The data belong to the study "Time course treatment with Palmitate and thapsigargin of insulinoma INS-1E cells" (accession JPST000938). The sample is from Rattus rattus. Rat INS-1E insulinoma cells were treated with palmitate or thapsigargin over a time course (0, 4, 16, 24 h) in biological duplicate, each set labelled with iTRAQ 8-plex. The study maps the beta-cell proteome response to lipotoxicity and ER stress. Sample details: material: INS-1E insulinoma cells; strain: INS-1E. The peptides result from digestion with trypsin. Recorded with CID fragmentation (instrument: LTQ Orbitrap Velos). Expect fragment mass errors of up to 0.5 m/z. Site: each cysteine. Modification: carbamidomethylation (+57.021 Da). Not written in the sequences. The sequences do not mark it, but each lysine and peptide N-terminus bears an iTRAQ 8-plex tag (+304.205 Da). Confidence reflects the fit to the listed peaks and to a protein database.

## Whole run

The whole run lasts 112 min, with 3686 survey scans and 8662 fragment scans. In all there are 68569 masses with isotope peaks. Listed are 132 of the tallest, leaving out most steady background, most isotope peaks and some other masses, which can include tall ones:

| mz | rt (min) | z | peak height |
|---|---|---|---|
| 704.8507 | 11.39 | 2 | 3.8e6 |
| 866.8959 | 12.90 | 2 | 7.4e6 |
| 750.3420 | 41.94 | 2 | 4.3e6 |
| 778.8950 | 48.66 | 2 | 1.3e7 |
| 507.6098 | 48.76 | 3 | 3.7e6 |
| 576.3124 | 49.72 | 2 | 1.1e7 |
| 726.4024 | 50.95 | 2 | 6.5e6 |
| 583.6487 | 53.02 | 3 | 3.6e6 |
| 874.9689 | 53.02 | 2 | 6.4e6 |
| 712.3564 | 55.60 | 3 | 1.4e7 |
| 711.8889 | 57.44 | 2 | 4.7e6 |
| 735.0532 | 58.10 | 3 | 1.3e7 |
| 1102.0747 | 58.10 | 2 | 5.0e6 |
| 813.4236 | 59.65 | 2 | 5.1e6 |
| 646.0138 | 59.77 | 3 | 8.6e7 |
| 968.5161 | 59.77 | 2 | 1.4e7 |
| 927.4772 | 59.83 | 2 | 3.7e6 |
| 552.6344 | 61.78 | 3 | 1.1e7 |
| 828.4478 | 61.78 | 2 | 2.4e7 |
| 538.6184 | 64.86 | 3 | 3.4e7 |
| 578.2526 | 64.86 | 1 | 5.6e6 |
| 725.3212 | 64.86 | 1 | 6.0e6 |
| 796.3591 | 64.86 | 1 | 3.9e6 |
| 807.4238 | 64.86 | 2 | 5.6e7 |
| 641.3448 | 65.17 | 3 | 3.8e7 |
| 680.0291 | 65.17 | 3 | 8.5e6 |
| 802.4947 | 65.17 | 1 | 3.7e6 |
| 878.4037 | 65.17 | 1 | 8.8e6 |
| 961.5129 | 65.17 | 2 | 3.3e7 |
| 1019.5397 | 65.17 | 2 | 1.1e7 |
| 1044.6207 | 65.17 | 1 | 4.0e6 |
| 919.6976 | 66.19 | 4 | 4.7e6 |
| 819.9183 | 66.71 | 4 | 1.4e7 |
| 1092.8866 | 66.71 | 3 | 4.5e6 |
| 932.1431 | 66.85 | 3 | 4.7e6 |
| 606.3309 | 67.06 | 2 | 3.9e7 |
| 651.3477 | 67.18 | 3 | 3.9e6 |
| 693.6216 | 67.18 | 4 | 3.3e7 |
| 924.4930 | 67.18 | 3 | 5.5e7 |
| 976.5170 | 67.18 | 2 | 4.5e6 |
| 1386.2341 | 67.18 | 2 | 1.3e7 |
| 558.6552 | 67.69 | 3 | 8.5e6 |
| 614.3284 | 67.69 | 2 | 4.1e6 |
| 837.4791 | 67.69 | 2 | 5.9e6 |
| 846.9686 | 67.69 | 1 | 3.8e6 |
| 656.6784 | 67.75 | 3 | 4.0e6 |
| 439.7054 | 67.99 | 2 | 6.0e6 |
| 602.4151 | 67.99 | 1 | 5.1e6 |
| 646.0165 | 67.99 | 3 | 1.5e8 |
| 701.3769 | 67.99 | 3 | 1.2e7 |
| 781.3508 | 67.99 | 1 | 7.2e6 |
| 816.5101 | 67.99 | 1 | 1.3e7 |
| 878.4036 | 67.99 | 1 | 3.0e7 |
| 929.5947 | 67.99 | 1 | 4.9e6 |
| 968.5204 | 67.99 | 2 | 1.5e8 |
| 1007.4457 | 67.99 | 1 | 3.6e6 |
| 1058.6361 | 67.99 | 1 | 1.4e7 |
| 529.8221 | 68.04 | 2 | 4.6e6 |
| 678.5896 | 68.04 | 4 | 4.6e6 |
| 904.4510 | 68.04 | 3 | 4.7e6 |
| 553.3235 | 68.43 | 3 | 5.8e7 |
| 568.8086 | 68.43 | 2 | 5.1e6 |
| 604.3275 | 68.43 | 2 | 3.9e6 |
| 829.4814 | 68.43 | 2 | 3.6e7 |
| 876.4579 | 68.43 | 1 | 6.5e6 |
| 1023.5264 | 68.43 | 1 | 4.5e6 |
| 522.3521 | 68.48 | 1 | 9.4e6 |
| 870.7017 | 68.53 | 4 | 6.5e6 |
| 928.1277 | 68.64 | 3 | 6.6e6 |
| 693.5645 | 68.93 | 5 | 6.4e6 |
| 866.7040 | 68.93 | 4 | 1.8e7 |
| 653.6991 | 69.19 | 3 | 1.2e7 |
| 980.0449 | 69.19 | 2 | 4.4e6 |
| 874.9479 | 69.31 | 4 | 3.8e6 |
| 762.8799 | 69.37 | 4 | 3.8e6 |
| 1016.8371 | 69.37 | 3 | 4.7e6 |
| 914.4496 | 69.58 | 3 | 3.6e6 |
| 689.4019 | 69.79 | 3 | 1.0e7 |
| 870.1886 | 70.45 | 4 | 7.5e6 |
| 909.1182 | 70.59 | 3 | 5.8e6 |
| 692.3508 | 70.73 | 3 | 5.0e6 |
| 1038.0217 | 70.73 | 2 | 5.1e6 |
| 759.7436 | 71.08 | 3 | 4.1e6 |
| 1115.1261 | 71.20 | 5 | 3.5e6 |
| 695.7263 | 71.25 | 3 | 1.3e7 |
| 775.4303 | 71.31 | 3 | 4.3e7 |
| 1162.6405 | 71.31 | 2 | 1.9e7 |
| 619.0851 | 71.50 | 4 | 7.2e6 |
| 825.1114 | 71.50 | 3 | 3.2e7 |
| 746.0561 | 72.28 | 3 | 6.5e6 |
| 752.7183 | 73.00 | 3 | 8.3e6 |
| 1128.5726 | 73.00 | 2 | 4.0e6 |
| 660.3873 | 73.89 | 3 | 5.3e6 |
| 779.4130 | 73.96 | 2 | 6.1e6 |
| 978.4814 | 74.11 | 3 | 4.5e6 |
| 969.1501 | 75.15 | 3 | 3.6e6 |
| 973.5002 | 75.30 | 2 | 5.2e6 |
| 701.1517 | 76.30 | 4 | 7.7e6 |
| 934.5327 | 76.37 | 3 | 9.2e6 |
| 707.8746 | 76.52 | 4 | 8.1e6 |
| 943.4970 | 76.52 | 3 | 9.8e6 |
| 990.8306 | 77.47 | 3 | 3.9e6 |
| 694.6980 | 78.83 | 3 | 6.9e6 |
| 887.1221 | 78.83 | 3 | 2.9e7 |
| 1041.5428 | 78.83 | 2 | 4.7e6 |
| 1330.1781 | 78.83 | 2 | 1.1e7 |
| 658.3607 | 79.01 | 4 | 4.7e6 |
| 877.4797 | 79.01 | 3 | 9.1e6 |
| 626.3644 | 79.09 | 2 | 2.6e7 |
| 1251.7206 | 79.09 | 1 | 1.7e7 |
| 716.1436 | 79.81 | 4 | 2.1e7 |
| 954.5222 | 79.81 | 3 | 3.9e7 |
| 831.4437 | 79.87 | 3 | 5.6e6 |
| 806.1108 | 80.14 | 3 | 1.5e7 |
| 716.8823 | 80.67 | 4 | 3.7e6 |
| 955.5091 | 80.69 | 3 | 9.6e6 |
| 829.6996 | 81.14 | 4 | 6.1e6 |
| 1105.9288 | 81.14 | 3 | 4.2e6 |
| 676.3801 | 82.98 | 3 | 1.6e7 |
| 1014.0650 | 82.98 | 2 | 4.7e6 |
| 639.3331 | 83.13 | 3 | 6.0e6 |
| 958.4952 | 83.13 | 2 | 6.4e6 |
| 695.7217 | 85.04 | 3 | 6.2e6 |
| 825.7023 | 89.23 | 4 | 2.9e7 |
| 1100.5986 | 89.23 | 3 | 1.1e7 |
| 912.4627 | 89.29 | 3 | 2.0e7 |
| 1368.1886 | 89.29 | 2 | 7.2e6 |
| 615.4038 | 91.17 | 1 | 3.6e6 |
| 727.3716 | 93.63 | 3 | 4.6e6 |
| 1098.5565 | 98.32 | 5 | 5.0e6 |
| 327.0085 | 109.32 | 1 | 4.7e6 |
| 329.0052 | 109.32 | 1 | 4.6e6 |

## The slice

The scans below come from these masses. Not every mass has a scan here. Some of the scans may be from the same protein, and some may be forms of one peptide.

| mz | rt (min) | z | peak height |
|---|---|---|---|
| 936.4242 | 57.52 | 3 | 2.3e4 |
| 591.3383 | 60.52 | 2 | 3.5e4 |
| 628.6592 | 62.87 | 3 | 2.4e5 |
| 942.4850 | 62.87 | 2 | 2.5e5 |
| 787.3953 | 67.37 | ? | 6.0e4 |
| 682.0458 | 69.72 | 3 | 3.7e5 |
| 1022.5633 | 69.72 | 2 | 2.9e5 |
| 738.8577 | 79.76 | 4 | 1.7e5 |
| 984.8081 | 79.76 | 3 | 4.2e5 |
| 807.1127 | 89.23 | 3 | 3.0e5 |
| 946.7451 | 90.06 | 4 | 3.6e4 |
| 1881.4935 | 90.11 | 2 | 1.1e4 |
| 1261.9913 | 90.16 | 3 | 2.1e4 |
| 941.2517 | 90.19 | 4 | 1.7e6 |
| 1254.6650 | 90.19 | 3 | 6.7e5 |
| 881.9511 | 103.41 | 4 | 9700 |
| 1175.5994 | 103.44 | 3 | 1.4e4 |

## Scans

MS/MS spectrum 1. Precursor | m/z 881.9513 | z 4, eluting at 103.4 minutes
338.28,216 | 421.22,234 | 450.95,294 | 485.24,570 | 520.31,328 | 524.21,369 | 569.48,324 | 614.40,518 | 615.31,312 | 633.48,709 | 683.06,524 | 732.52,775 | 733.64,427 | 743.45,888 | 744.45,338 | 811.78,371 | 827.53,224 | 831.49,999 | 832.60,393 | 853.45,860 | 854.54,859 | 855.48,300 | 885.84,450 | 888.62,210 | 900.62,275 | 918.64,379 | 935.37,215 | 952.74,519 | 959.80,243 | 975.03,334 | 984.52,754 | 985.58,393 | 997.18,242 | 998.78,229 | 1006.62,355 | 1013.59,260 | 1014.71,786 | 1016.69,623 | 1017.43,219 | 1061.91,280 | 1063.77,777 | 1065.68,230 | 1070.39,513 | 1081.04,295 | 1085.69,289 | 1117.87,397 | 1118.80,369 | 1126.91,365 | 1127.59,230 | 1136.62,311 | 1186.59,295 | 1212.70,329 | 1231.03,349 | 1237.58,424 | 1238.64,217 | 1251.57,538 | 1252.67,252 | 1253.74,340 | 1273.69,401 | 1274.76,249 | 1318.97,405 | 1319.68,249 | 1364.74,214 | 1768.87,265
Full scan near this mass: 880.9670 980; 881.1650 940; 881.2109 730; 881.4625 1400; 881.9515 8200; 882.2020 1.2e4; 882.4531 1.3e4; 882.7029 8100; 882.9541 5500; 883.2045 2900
Explained peaks:
y2 338.28
y3 485.24
y4 614.40
y5 743.45
y7 984.52
y8 1085.69
y9 1186.59
y10 1273.69
y15²⁺ 952.74
y16²⁺ 1016.69
y17²⁺ 1081.04
y20²⁺ 1231.03
b2 520.31
b3 633.48
b4 732.52
b5 831.49
b6 918.64
b7 1065.68
b8 1136.62
b10 1364.74
b13 1768.87
b16²⁺ 1070.39
b17²⁺ 1126.91
b6-H2O 900.62
b15-H2O²⁺ 997.18
b17-H2O²⁺ 1117.87
b21-H2O²⁺ 1318.97
b4 iso1 733.64
y5 iso1 744.45
b5 iso1 832.60
y7 iso1 985.58
y10 iso1 1274.76
Sequences that fit: {"NTLVVSFADLEQFNQQLSTTIQEEFYR": "99%"}
From: DNA replication licensing factor MCM6 (Mcm6, B2RYL5, Rattus norvegicus)

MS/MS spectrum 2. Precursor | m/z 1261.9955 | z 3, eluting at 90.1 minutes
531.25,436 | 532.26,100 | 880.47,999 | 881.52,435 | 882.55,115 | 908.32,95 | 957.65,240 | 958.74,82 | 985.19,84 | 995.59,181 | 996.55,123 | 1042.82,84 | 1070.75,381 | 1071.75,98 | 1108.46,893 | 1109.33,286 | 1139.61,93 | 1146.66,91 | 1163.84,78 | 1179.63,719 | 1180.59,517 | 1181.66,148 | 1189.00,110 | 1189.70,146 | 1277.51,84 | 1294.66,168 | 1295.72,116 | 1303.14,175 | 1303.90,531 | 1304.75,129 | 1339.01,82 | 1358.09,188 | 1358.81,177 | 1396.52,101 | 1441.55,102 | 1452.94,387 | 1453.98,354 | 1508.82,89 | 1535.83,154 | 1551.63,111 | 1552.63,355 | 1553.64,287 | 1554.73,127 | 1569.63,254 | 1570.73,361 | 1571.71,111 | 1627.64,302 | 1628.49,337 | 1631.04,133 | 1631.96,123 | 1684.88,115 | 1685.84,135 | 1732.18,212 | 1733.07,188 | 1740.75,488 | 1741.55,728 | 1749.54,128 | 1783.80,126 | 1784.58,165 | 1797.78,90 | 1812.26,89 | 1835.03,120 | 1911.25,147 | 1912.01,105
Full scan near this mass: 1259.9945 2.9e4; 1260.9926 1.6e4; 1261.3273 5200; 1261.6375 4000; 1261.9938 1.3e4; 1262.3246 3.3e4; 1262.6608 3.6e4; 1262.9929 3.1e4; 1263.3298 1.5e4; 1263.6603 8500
Explained peaks:
y4 531.25
y7 880.47
y8 995.59
y10 1179.63
y11 1294.66
y12 1441.55
y13 1569.63
y14 1684.88
y15 1797.78
y24²⁺ 1358.09
b3 957.65
b11²⁺ 908.32
b18²⁺ 1303.14
b19²⁺ 1339.01
b21²⁺ 1452.94
b24²⁺ 1627.64
b4 or y19²⁺ 1070.75
y9 or b15²⁺ 1108.46
y4 iso1 532.26
y7 iso1 881.52
b3 iso1 958.74
y8 iso1 996.55
y10 iso1 1180.59
y11 iso1 1295.72
y14 iso1 1685.84
Sequences that fit: {"GYKIPVIENLGATLDQFDAIDFSDNEIR + a sodium ion in place of a proton (+21.982 Da) (site open)": "40%"}
From: Small nuclear ribonucleoprotein polypeptide A' (Snrpa1, A0A8I6AMZ5, Rattus norvegicus), if the peptide is right

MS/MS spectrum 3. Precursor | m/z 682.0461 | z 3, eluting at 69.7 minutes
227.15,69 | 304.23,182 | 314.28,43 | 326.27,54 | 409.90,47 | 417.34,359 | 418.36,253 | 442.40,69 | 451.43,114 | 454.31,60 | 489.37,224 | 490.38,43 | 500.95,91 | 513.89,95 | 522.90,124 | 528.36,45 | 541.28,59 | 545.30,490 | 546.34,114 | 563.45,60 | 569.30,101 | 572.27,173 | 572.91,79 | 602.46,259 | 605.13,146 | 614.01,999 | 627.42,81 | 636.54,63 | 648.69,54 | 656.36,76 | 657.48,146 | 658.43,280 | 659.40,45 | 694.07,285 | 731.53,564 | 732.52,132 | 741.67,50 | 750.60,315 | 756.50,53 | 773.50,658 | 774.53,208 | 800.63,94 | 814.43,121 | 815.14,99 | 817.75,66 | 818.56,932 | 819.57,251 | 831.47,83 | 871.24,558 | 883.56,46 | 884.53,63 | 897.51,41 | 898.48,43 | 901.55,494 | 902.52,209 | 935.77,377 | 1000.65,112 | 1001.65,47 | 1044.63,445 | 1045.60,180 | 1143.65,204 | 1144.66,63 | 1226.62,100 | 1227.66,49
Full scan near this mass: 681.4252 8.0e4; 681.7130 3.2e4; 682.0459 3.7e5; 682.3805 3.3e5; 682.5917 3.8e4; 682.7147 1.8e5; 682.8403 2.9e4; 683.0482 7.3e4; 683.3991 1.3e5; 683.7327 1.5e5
Explained peaks:
y2 304.23
y3 417.34
y4 545.30
y5 658.43
y6 773.50
y7 901.55
y7²⁺ 451.43
y8 1000.65
y8²⁺ 500.95
y10 1226.62
y10²⁺ 614.01
y11²⁺ 657.48
b2 489.37
b3 602.46
b4 731.53
b5 818.56
b7 1044.63
b7²⁺ 522.90
b8 1143.65
b8²⁺ 572.27
b9²⁺ 636.54
b10²⁺ 694.07
b11²⁺ 750.60
b13²⁺ 871.24
b14²⁺ 935.77
y4-NH3 528.36
y6-NH3 756.50
y7-H2O 883.56
y7-NH3 884.53
y7-H2O²⁺ 442.40
b5-H2O 800.63
b6-H2O 897.51
b7-H2O²⁺ 513.89
b8-H2O²⁺ 563.45
b9-H2O²⁺ 627.42
b11-H2O²⁺ 741.67
b2 iso1 490.38
y4 iso1 546.34
y5 iso1 659.40
b4 iso1 732.52
y6 iso1 774.53
b5 iso1 819.57
y7 iso1 902.52
y8 iso1 1001.65
b7 iso1 1045.60
b8 iso1 1144.66
y10 iso1 1227.66
Sequences that fit: {"LALESPEVQDLQLER": "99%"}
From: Vacuolar protein sorting 37C (Yeast) (Predicted) (Vps37c, M0R461, Rattus norvegicus)

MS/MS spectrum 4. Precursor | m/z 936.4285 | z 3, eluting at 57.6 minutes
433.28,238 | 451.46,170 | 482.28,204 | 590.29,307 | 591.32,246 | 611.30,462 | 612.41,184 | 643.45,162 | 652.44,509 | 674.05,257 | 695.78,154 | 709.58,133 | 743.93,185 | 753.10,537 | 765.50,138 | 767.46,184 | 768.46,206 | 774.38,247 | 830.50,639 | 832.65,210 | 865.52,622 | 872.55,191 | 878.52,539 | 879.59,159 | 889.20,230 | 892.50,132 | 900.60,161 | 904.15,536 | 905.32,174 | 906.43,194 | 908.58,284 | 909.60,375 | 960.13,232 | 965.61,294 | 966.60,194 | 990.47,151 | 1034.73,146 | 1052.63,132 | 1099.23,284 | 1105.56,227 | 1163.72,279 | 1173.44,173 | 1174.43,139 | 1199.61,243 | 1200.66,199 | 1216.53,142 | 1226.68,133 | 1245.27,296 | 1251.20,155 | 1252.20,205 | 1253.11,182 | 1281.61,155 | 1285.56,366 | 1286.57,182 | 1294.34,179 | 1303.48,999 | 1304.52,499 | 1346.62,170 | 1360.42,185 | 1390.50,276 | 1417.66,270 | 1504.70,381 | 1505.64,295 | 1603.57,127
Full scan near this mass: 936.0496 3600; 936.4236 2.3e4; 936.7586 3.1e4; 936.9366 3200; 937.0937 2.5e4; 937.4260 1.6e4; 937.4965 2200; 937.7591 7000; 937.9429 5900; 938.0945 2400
Explained peaks:
y4 482.28
y5 611.30
y6 774.38
y8 990.47
y9 1105.56
y11 1303.48
y11²⁺ 652.44
y12 1390.50
y12²⁺ 695.78
b1 433.28
b5 765.50
b8 1052.63
b9 1199.61
b10 1346.62
b11 1417.66
b11²⁺ 709.58
b12 1504.70
b12²⁺ 753.10
b15²⁺ 909.60
b16²⁺ 960.13
b18²⁺ 1099.23
b19²⁺ 1163.72
b20²⁺ 1245.27
y11-H2O²⁺ 643.45
b12-H2O²⁺ 743.93
b15-H2O²⁺ 900.60
b6 or y15²⁺ 878.52
b7 or y17²⁺ 965.61
y5 iso1 612.41
b9 iso1 1200.66
y11 iso1 1304.52
b12 iso1 1505.64
Sequences that fit: {"QTGSSLSSFM[Oxidation]ASPTDTDYEYGSR": "99%"}
From: Transmembrane protein 198 (Tmem198, A6JW38, Rattus norvegicus)

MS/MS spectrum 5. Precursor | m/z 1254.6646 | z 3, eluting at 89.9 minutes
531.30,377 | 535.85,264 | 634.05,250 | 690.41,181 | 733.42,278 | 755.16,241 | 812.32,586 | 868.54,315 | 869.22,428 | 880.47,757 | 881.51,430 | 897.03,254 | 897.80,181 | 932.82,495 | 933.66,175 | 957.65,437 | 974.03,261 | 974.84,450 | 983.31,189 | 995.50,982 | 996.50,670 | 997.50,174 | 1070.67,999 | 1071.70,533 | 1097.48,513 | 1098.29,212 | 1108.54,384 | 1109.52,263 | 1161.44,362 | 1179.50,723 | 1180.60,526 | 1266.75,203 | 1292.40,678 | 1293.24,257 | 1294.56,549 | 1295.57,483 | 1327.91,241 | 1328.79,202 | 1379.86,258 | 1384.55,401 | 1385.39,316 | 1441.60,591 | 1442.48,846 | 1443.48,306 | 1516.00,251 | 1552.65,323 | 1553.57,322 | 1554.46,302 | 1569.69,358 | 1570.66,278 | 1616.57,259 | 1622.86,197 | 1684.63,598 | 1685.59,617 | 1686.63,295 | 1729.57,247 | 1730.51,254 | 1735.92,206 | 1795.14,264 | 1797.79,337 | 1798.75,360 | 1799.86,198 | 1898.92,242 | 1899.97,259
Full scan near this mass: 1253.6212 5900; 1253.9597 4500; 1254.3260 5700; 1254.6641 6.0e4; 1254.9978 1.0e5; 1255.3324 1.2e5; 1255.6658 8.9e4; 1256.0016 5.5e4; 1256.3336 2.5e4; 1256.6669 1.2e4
Explained peaks:
y4 531.30
y6 733.42
y7 880.47
y8 995.50
y9 1108.54
y10 1179.50
y11 1294.56
y12 1441.60
y13 1569.69
y14 1684.63
y15 1797.79
y16 1898.92
b3 957.65
b4²⁺ 535.85
b6 1266.75
b6²⁺ 634.05
b7 1379.86
b7²⁺ 690.41
b8²⁺ 755.16
b9 1622.86
b9²⁺ 812.32
b10 1735.92
b10²⁺ 868.54
b11²⁺ 897.03
b12²⁺ 932.82
b13²⁺ 983.31
b15²⁺ 1097.48
b16²⁺ 1161.44
b18²⁺ 1292.40
b19²⁺ 1327.91
b20²⁺ 1384.55
b24²⁺ 1616.57
b4 or y19²⁺ 1070.67
y7 iso1 881.51
y8 iso1 996.50
y9 iso1 1109.52
y10 iso1 1180.60
y11 iso1 1295.57
y13 iso1 1570.66
y14 iso1 1685.59
y15 iso1 1798.75
y16 iso1 1899.97
Sequences that fit: {"GYKIPVIENLGATLDQFDAIDFSDNEIR": "99%"}
From: Small nuclear ribonucleoprotein polypeptide A' (Snrpa1, A0A8I6AMZ5, Rattus norvegicus)

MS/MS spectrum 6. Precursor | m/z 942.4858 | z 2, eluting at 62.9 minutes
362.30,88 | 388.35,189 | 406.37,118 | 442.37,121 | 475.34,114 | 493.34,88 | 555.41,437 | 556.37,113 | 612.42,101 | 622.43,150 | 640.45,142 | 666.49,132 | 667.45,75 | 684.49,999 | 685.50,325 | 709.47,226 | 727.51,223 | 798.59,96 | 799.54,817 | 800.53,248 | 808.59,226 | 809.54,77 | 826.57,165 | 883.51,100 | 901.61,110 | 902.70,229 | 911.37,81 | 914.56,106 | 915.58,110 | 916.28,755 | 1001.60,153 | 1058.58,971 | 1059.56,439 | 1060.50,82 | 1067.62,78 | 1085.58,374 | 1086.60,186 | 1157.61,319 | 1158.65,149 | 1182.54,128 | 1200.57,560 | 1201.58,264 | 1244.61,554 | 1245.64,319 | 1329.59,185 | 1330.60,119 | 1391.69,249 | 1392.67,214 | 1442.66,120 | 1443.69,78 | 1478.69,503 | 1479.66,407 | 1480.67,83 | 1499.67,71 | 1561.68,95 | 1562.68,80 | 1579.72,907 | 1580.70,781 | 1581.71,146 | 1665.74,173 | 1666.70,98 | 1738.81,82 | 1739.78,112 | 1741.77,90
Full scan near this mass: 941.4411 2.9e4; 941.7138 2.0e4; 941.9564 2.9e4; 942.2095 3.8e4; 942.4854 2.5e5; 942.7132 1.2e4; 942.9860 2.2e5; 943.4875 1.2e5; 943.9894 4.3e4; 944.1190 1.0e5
Explained peaks:
y4 442.37
y5 555.41
y6 684.49
y7 799.54
y8 914.56
y9 1001.60
y10 1058.58
y11 1157.61
y12 1244.61
y13 1391.69
y14 1478.69
b1 406.37
b2 493.34
b3 640.45
b4 727.51
b5 826.57
b6 883.51
b8 1085.58
b9 1200.57
b10 1329.59
b11 1442.66
b12 1499.67
y6-H2O 666.49
b2-H2O 475.34
b3-H2O 622.43
b4-H2O 709.47
b5-H2O 808.59
b8-H2O 1067.62
b9-H2O 1182.54
a3 612.42
a5 798.59
y5 iso1 556.37
y6 iso1 685.50
y7 iso1 800.53
b5-H2O iso1 809.54
y10 iso1 1059.56
b8 iso1 1086.60
y11 iso1 1158.65
b9 iso1 1201.58
y12 iso1 1245.64
b10 iso1 1330.60
y13 iso1 1392.67
b11 iso1 1443.69
y14 iso1 1479.66
Sequences that fit: {"TSFSVGSDDELGPIR": "99%"}
From: Rho GTPase-activating protein 35 (Arhgap35, P81128, Rattus norvegicus)

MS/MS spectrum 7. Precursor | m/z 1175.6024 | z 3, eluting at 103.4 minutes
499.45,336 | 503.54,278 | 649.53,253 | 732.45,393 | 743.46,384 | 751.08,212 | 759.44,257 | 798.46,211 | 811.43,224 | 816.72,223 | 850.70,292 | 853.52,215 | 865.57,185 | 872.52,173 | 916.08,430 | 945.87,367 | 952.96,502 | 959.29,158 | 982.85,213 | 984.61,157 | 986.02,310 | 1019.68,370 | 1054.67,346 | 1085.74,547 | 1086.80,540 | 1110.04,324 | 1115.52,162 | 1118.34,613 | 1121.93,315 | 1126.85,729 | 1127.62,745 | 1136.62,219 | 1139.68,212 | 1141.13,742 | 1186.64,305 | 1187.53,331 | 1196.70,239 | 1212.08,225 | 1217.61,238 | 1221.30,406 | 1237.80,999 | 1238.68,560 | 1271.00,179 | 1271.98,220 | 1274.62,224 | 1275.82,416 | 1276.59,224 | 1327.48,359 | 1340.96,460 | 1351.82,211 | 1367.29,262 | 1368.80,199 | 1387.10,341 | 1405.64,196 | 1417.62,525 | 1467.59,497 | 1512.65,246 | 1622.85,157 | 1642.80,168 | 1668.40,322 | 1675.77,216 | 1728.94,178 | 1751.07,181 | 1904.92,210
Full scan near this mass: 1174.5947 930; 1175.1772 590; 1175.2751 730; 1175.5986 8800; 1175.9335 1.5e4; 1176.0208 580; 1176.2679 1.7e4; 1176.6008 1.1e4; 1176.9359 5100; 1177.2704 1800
Same neutral mass as scan 1, in a different charge state and at about the same time. Recurring here: scan 1's b4, b8, b17²⁺, y5, y7, y8, y9 and y15²⁺.
Explained peaks:
y5 743.46
y7 984.61
y8 1085.74
y9 1186.64
y11 1387.10
y13 1642.80
y15²⁺ 952.96
b4 732.45
b8 1136.62
b17²⁺ 1126.85
y6-H2O 853.52
y11-H2O 1368.80
b2-NH3 503.54
b13-H2O 1751.07
Sequences that fit: {"NTLVVSFADLEQFNQQLSTTIQEEFYR": "90%"}
From: DNA replication licensing factor MCM6 (Mcm6, B2RYL5, Rattus norvegicus)

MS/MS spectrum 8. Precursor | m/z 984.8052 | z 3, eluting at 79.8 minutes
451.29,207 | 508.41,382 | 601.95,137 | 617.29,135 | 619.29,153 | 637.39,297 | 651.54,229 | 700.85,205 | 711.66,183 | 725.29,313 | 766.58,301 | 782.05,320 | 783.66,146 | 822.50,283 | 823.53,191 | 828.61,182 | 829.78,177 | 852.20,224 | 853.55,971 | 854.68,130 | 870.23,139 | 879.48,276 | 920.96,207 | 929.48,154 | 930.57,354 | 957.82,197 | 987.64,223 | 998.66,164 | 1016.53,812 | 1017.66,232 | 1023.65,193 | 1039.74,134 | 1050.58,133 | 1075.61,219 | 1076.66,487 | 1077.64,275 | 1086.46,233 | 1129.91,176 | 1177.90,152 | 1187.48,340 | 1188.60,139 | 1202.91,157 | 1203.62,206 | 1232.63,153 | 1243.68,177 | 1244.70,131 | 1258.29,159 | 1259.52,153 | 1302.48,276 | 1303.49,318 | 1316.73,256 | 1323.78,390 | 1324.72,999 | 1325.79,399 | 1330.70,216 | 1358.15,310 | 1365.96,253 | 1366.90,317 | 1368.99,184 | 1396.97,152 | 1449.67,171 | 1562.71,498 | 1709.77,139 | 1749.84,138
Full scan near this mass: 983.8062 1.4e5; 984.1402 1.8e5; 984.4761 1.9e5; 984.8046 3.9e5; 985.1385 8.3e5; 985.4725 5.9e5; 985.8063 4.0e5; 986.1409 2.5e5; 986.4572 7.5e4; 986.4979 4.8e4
Explained peaks:
y1 451.29
y2 508.41
y3 637.39
y4 766.58
y5 853.55
y6 1016.53
y8 1243.68
b4 822.50
b6 1086.46
b8 1302.48
b9 1449.67
b9²⁺ 725.29
b10 1562.71
b10²⁺ 782.05
b11 1709.77
b14²⁺ 1050.58
y3-H2O 619.29
b7 or y17²⁺ 1187.48
b4 iso1 823.53
y5 iso1 854.68
y6 iso1 1017.66
Sequences that fit: {"CNENYTTDFIFNLYSEEGK": "99%"}
From: ATP-dependent 6-phosphofructokinase, muscle type (Pfkm, P47858, Rattus norvegicus)

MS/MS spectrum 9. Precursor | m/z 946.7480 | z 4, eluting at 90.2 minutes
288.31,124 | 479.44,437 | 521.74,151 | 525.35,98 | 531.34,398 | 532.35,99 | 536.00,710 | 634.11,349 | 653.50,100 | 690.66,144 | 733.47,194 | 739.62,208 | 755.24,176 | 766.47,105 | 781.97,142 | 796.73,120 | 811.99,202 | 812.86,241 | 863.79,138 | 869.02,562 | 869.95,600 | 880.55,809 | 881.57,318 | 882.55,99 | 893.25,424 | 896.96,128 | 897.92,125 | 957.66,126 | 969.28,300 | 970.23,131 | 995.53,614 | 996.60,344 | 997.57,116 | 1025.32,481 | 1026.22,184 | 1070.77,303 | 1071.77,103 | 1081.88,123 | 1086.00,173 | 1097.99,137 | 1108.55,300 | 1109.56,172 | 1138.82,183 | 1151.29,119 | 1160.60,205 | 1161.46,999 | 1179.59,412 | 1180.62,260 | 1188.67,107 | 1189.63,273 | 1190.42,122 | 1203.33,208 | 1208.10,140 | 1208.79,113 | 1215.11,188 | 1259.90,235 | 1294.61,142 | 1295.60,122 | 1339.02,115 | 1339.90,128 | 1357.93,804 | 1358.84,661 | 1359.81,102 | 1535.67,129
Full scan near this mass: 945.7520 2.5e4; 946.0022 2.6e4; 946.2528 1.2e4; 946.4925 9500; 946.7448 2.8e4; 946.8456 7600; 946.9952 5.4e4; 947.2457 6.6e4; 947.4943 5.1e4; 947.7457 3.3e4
Against scan 5, this peptide measures about 21.99 Da heavier. Shared peaks include scan 5's b10²⁺, y4, y6, y7, y8, y9, y10 and y11. Shifted by that mass, divided by the ion's charge: that scan's b19²⁺ to 1339.02.
Explained peaks:
y2 288.31
y4 531.34
y6 733.47
y7 880.55
y8 995.53
y9 1108.55
y10 1179.59
y11 1294.61
y18²⁺ 1025.32
y20²⁺ 1138.82
y21²⁺ 1203.33
y22²⁺ 1259.90
y24²⁺ 1357.93
b2 525.35
b3 957.66
b3²⁺ 479.44
b4 1070.77
b4²⁺ 536.00
b6²⁺ 634.11
b7²⁺ 690.66
b8²⁺ 755.24
b9²⁺ 811.99
b10²⁺ 869.02
b19²⁺ 1339.02
y4 iso1 532.35
y7 iso1 881.57
b4 iso1 1071.77
y9 iso1 1109.56
y10 iso1 1180.62
y11 iso1 1295.60
Sequences that fit: {"GYKIPVIENLGATLDQFDAIDFSDNEIR and a sodium ion in place of a proton (+21.982 Da), position not fixed by the fragments": "90%"}
From: Small nuclear ribonucleoprotein polypeptide A' (Snrpa1, A0A8I6AMZ5, Rattus norvegicus)

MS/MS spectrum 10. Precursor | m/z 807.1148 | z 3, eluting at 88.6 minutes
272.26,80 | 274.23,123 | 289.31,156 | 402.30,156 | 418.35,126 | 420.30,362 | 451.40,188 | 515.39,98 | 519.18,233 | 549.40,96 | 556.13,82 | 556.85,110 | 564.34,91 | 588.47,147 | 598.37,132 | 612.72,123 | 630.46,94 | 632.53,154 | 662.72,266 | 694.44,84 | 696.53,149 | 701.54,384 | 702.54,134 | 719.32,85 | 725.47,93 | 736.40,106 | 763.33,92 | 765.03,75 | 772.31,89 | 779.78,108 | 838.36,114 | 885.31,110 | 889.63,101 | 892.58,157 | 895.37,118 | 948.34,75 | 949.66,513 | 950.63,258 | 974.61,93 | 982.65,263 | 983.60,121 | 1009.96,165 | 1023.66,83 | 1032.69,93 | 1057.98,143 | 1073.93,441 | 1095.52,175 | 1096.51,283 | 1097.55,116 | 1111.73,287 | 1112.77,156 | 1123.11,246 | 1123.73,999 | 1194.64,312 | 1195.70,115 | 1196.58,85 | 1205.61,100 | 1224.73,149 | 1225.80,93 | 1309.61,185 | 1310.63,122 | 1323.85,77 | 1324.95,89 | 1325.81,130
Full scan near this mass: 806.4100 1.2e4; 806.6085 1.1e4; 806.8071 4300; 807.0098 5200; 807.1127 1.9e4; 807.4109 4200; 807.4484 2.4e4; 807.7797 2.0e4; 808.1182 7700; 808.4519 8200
Explained peaks:
y2 274.23
y3 402.30
y4 515.39
y5 630.46
y7 892.58
y8 949.66
y9 1096.51
y10²⁺ 598.37
y12²⁺ 719.32
b1 418.35
b3 588.47
b4 701.54
b7 982.65
b8 1111.73
b10 1323.85
b10²⁺ 662.72
b13²⁺ 838.36
b17²⁺ 1073.93
b18²⁺ 1123.11
b4 iso1 702.54
y8 iso1 950.63
b7 iso1 983.60
y9 iso1 1097.55
b8 iso1 1112.77
Sequences that fit: {"LGILPALEIVM[Oxidation]GM[Oxidation]DDLQVR": "99%"}
From: RCG23322, isoform CRA_a (Ppp4r3b, A6JQA6, Rattus norvegicus)

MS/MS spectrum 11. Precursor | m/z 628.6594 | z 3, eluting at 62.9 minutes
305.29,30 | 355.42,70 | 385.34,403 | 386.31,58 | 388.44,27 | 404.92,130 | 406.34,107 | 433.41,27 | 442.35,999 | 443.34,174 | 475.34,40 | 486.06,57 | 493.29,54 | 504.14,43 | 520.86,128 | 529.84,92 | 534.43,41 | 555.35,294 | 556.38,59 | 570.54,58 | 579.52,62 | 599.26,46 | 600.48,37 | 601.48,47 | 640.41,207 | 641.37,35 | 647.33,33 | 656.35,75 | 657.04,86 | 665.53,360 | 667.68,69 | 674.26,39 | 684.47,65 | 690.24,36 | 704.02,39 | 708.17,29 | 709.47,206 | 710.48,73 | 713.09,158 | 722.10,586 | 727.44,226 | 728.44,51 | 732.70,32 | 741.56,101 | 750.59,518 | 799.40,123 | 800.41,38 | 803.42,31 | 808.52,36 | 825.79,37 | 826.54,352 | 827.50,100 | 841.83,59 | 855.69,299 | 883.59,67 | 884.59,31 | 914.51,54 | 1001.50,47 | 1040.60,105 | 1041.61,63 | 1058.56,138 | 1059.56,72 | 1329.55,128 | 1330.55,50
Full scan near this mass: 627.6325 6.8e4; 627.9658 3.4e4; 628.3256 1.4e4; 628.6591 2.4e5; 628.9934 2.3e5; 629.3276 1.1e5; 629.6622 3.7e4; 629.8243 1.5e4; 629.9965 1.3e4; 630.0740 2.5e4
The same neutral mass as scan 6, in a different charge state and at about the same time. The peaks in common include scan 6's b6, b10, y4, y5, y6, y8, y9 and y10.
Explained peaks:
y3 385.34
y4 442.35
y5 555.35
y6 684.47
y8 914.51
y9 1001.50
y10 1058.56
y10²⁺ 529.84
y11²⁺ 579.52
b1 406.34
b2 493.29
b3 640.41
b4 727.44
b5 826.54
b6 883.59
b10 1329.55
b10²⁺ 665.53
b11²⁺ 722.10
b12²⁺ 750.59
b14²⁺ 855.69
y10-H2O 1040.60
y10-H2O²⁺ 520.86
b2-H2O 475.34
b4-H2O 709.47
b5-H2O 808.52
b8-H2O²⁺ 534.43
b10-H2O²⁺ 656.35
b11-H2O²⁺ 713.09
b12-H2O²⁺ 741.56
y3 iso1 386.31
y4 iso1 443.34
y5 iso1 556.38
b3 iso1 641.37
b4-H2O iso1 710.48
b4 iso1 728.44
b5 iso1 827.50
b6 iso1 884.59
y10-H2O iso1 1041.61
y10 iso1 1059.56
b10 iso1 1330.55
Sequences that fit: {"TSFSVGSDDELGPIR": "99%"}
From: Rho GTPase-activating protein 35 (Arhgap35, P81128, Rattus norvegicus)

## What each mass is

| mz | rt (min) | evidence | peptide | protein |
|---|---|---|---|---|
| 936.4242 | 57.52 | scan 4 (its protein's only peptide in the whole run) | QTGSSLSSFM[Oxidation]ASPTDTDYEYGSR | Tmem198 (rests on one peptide) |
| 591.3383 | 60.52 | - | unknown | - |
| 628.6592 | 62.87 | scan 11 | TSFSVGSDDELGPIR | Arhgap35 |
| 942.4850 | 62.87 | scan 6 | TSFSVGSDDELGPIR | Arhgap35 |
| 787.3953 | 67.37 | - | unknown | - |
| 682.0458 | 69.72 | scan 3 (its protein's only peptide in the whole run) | LALESPEVQDLQLER | Vps37c (rests on one peptide) |
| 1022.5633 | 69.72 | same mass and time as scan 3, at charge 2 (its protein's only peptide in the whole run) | LALESPEVQDLQLER | Vps37c (rests on one peptide) |
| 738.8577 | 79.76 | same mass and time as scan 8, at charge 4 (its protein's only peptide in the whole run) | CNENYTTDFIFNLYSEEGK | Pfkm (rests on one peptide) |
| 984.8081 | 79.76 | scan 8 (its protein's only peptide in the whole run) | CNENYTTDFIFNLYSEEGK | Pfkm (rests on one peptide) |
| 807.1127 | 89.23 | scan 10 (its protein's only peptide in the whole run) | LGILPALEIVM[Oxidation]GM[Oxidation]DDLQVR | Ppp4r3b (rests on one peptide) |
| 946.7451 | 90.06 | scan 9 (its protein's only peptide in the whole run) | GYKIPVIENLGATLDQFDAIDFSDNEIR with a sodium ion in place of a proton (+21.982 Da) (unlocalised) | Snrpa1 (rests on one peptide) |
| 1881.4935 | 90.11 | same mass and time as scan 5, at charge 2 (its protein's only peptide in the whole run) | GYKIPVIENLGATLDQFDAIDFSDNEIR | Snrpa1 (rests on one peptide) |
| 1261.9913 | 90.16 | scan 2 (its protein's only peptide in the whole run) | GYKIPVIENLGATLDQFDAIDFSDNEIR plus a sodium ion in place of a proton (+21.982 Da), site not determined (only a guess) | Snrpa1, if the peptide is right (rests on one peptide) |
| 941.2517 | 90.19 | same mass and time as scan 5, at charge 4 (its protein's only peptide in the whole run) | GYKIPVIENLGATLDQFDAIDFSDNEIR | Snrpa1 (rests on one peptide) |
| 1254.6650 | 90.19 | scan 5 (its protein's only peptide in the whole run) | GYKIPVIENLGATLDQFDAIDFSDNEIR | Snrpa1 (rests on one peptide) |
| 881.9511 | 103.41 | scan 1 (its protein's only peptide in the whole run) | NTLVVSFADLEQFNQQLSTTIQEEFYR | Mcm6 (rests on one peptide) |
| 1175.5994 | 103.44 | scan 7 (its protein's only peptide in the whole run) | NTLVVSFADLEQFNQQLSTTIQEEFYR | Mcm6 (rests on one peptide) |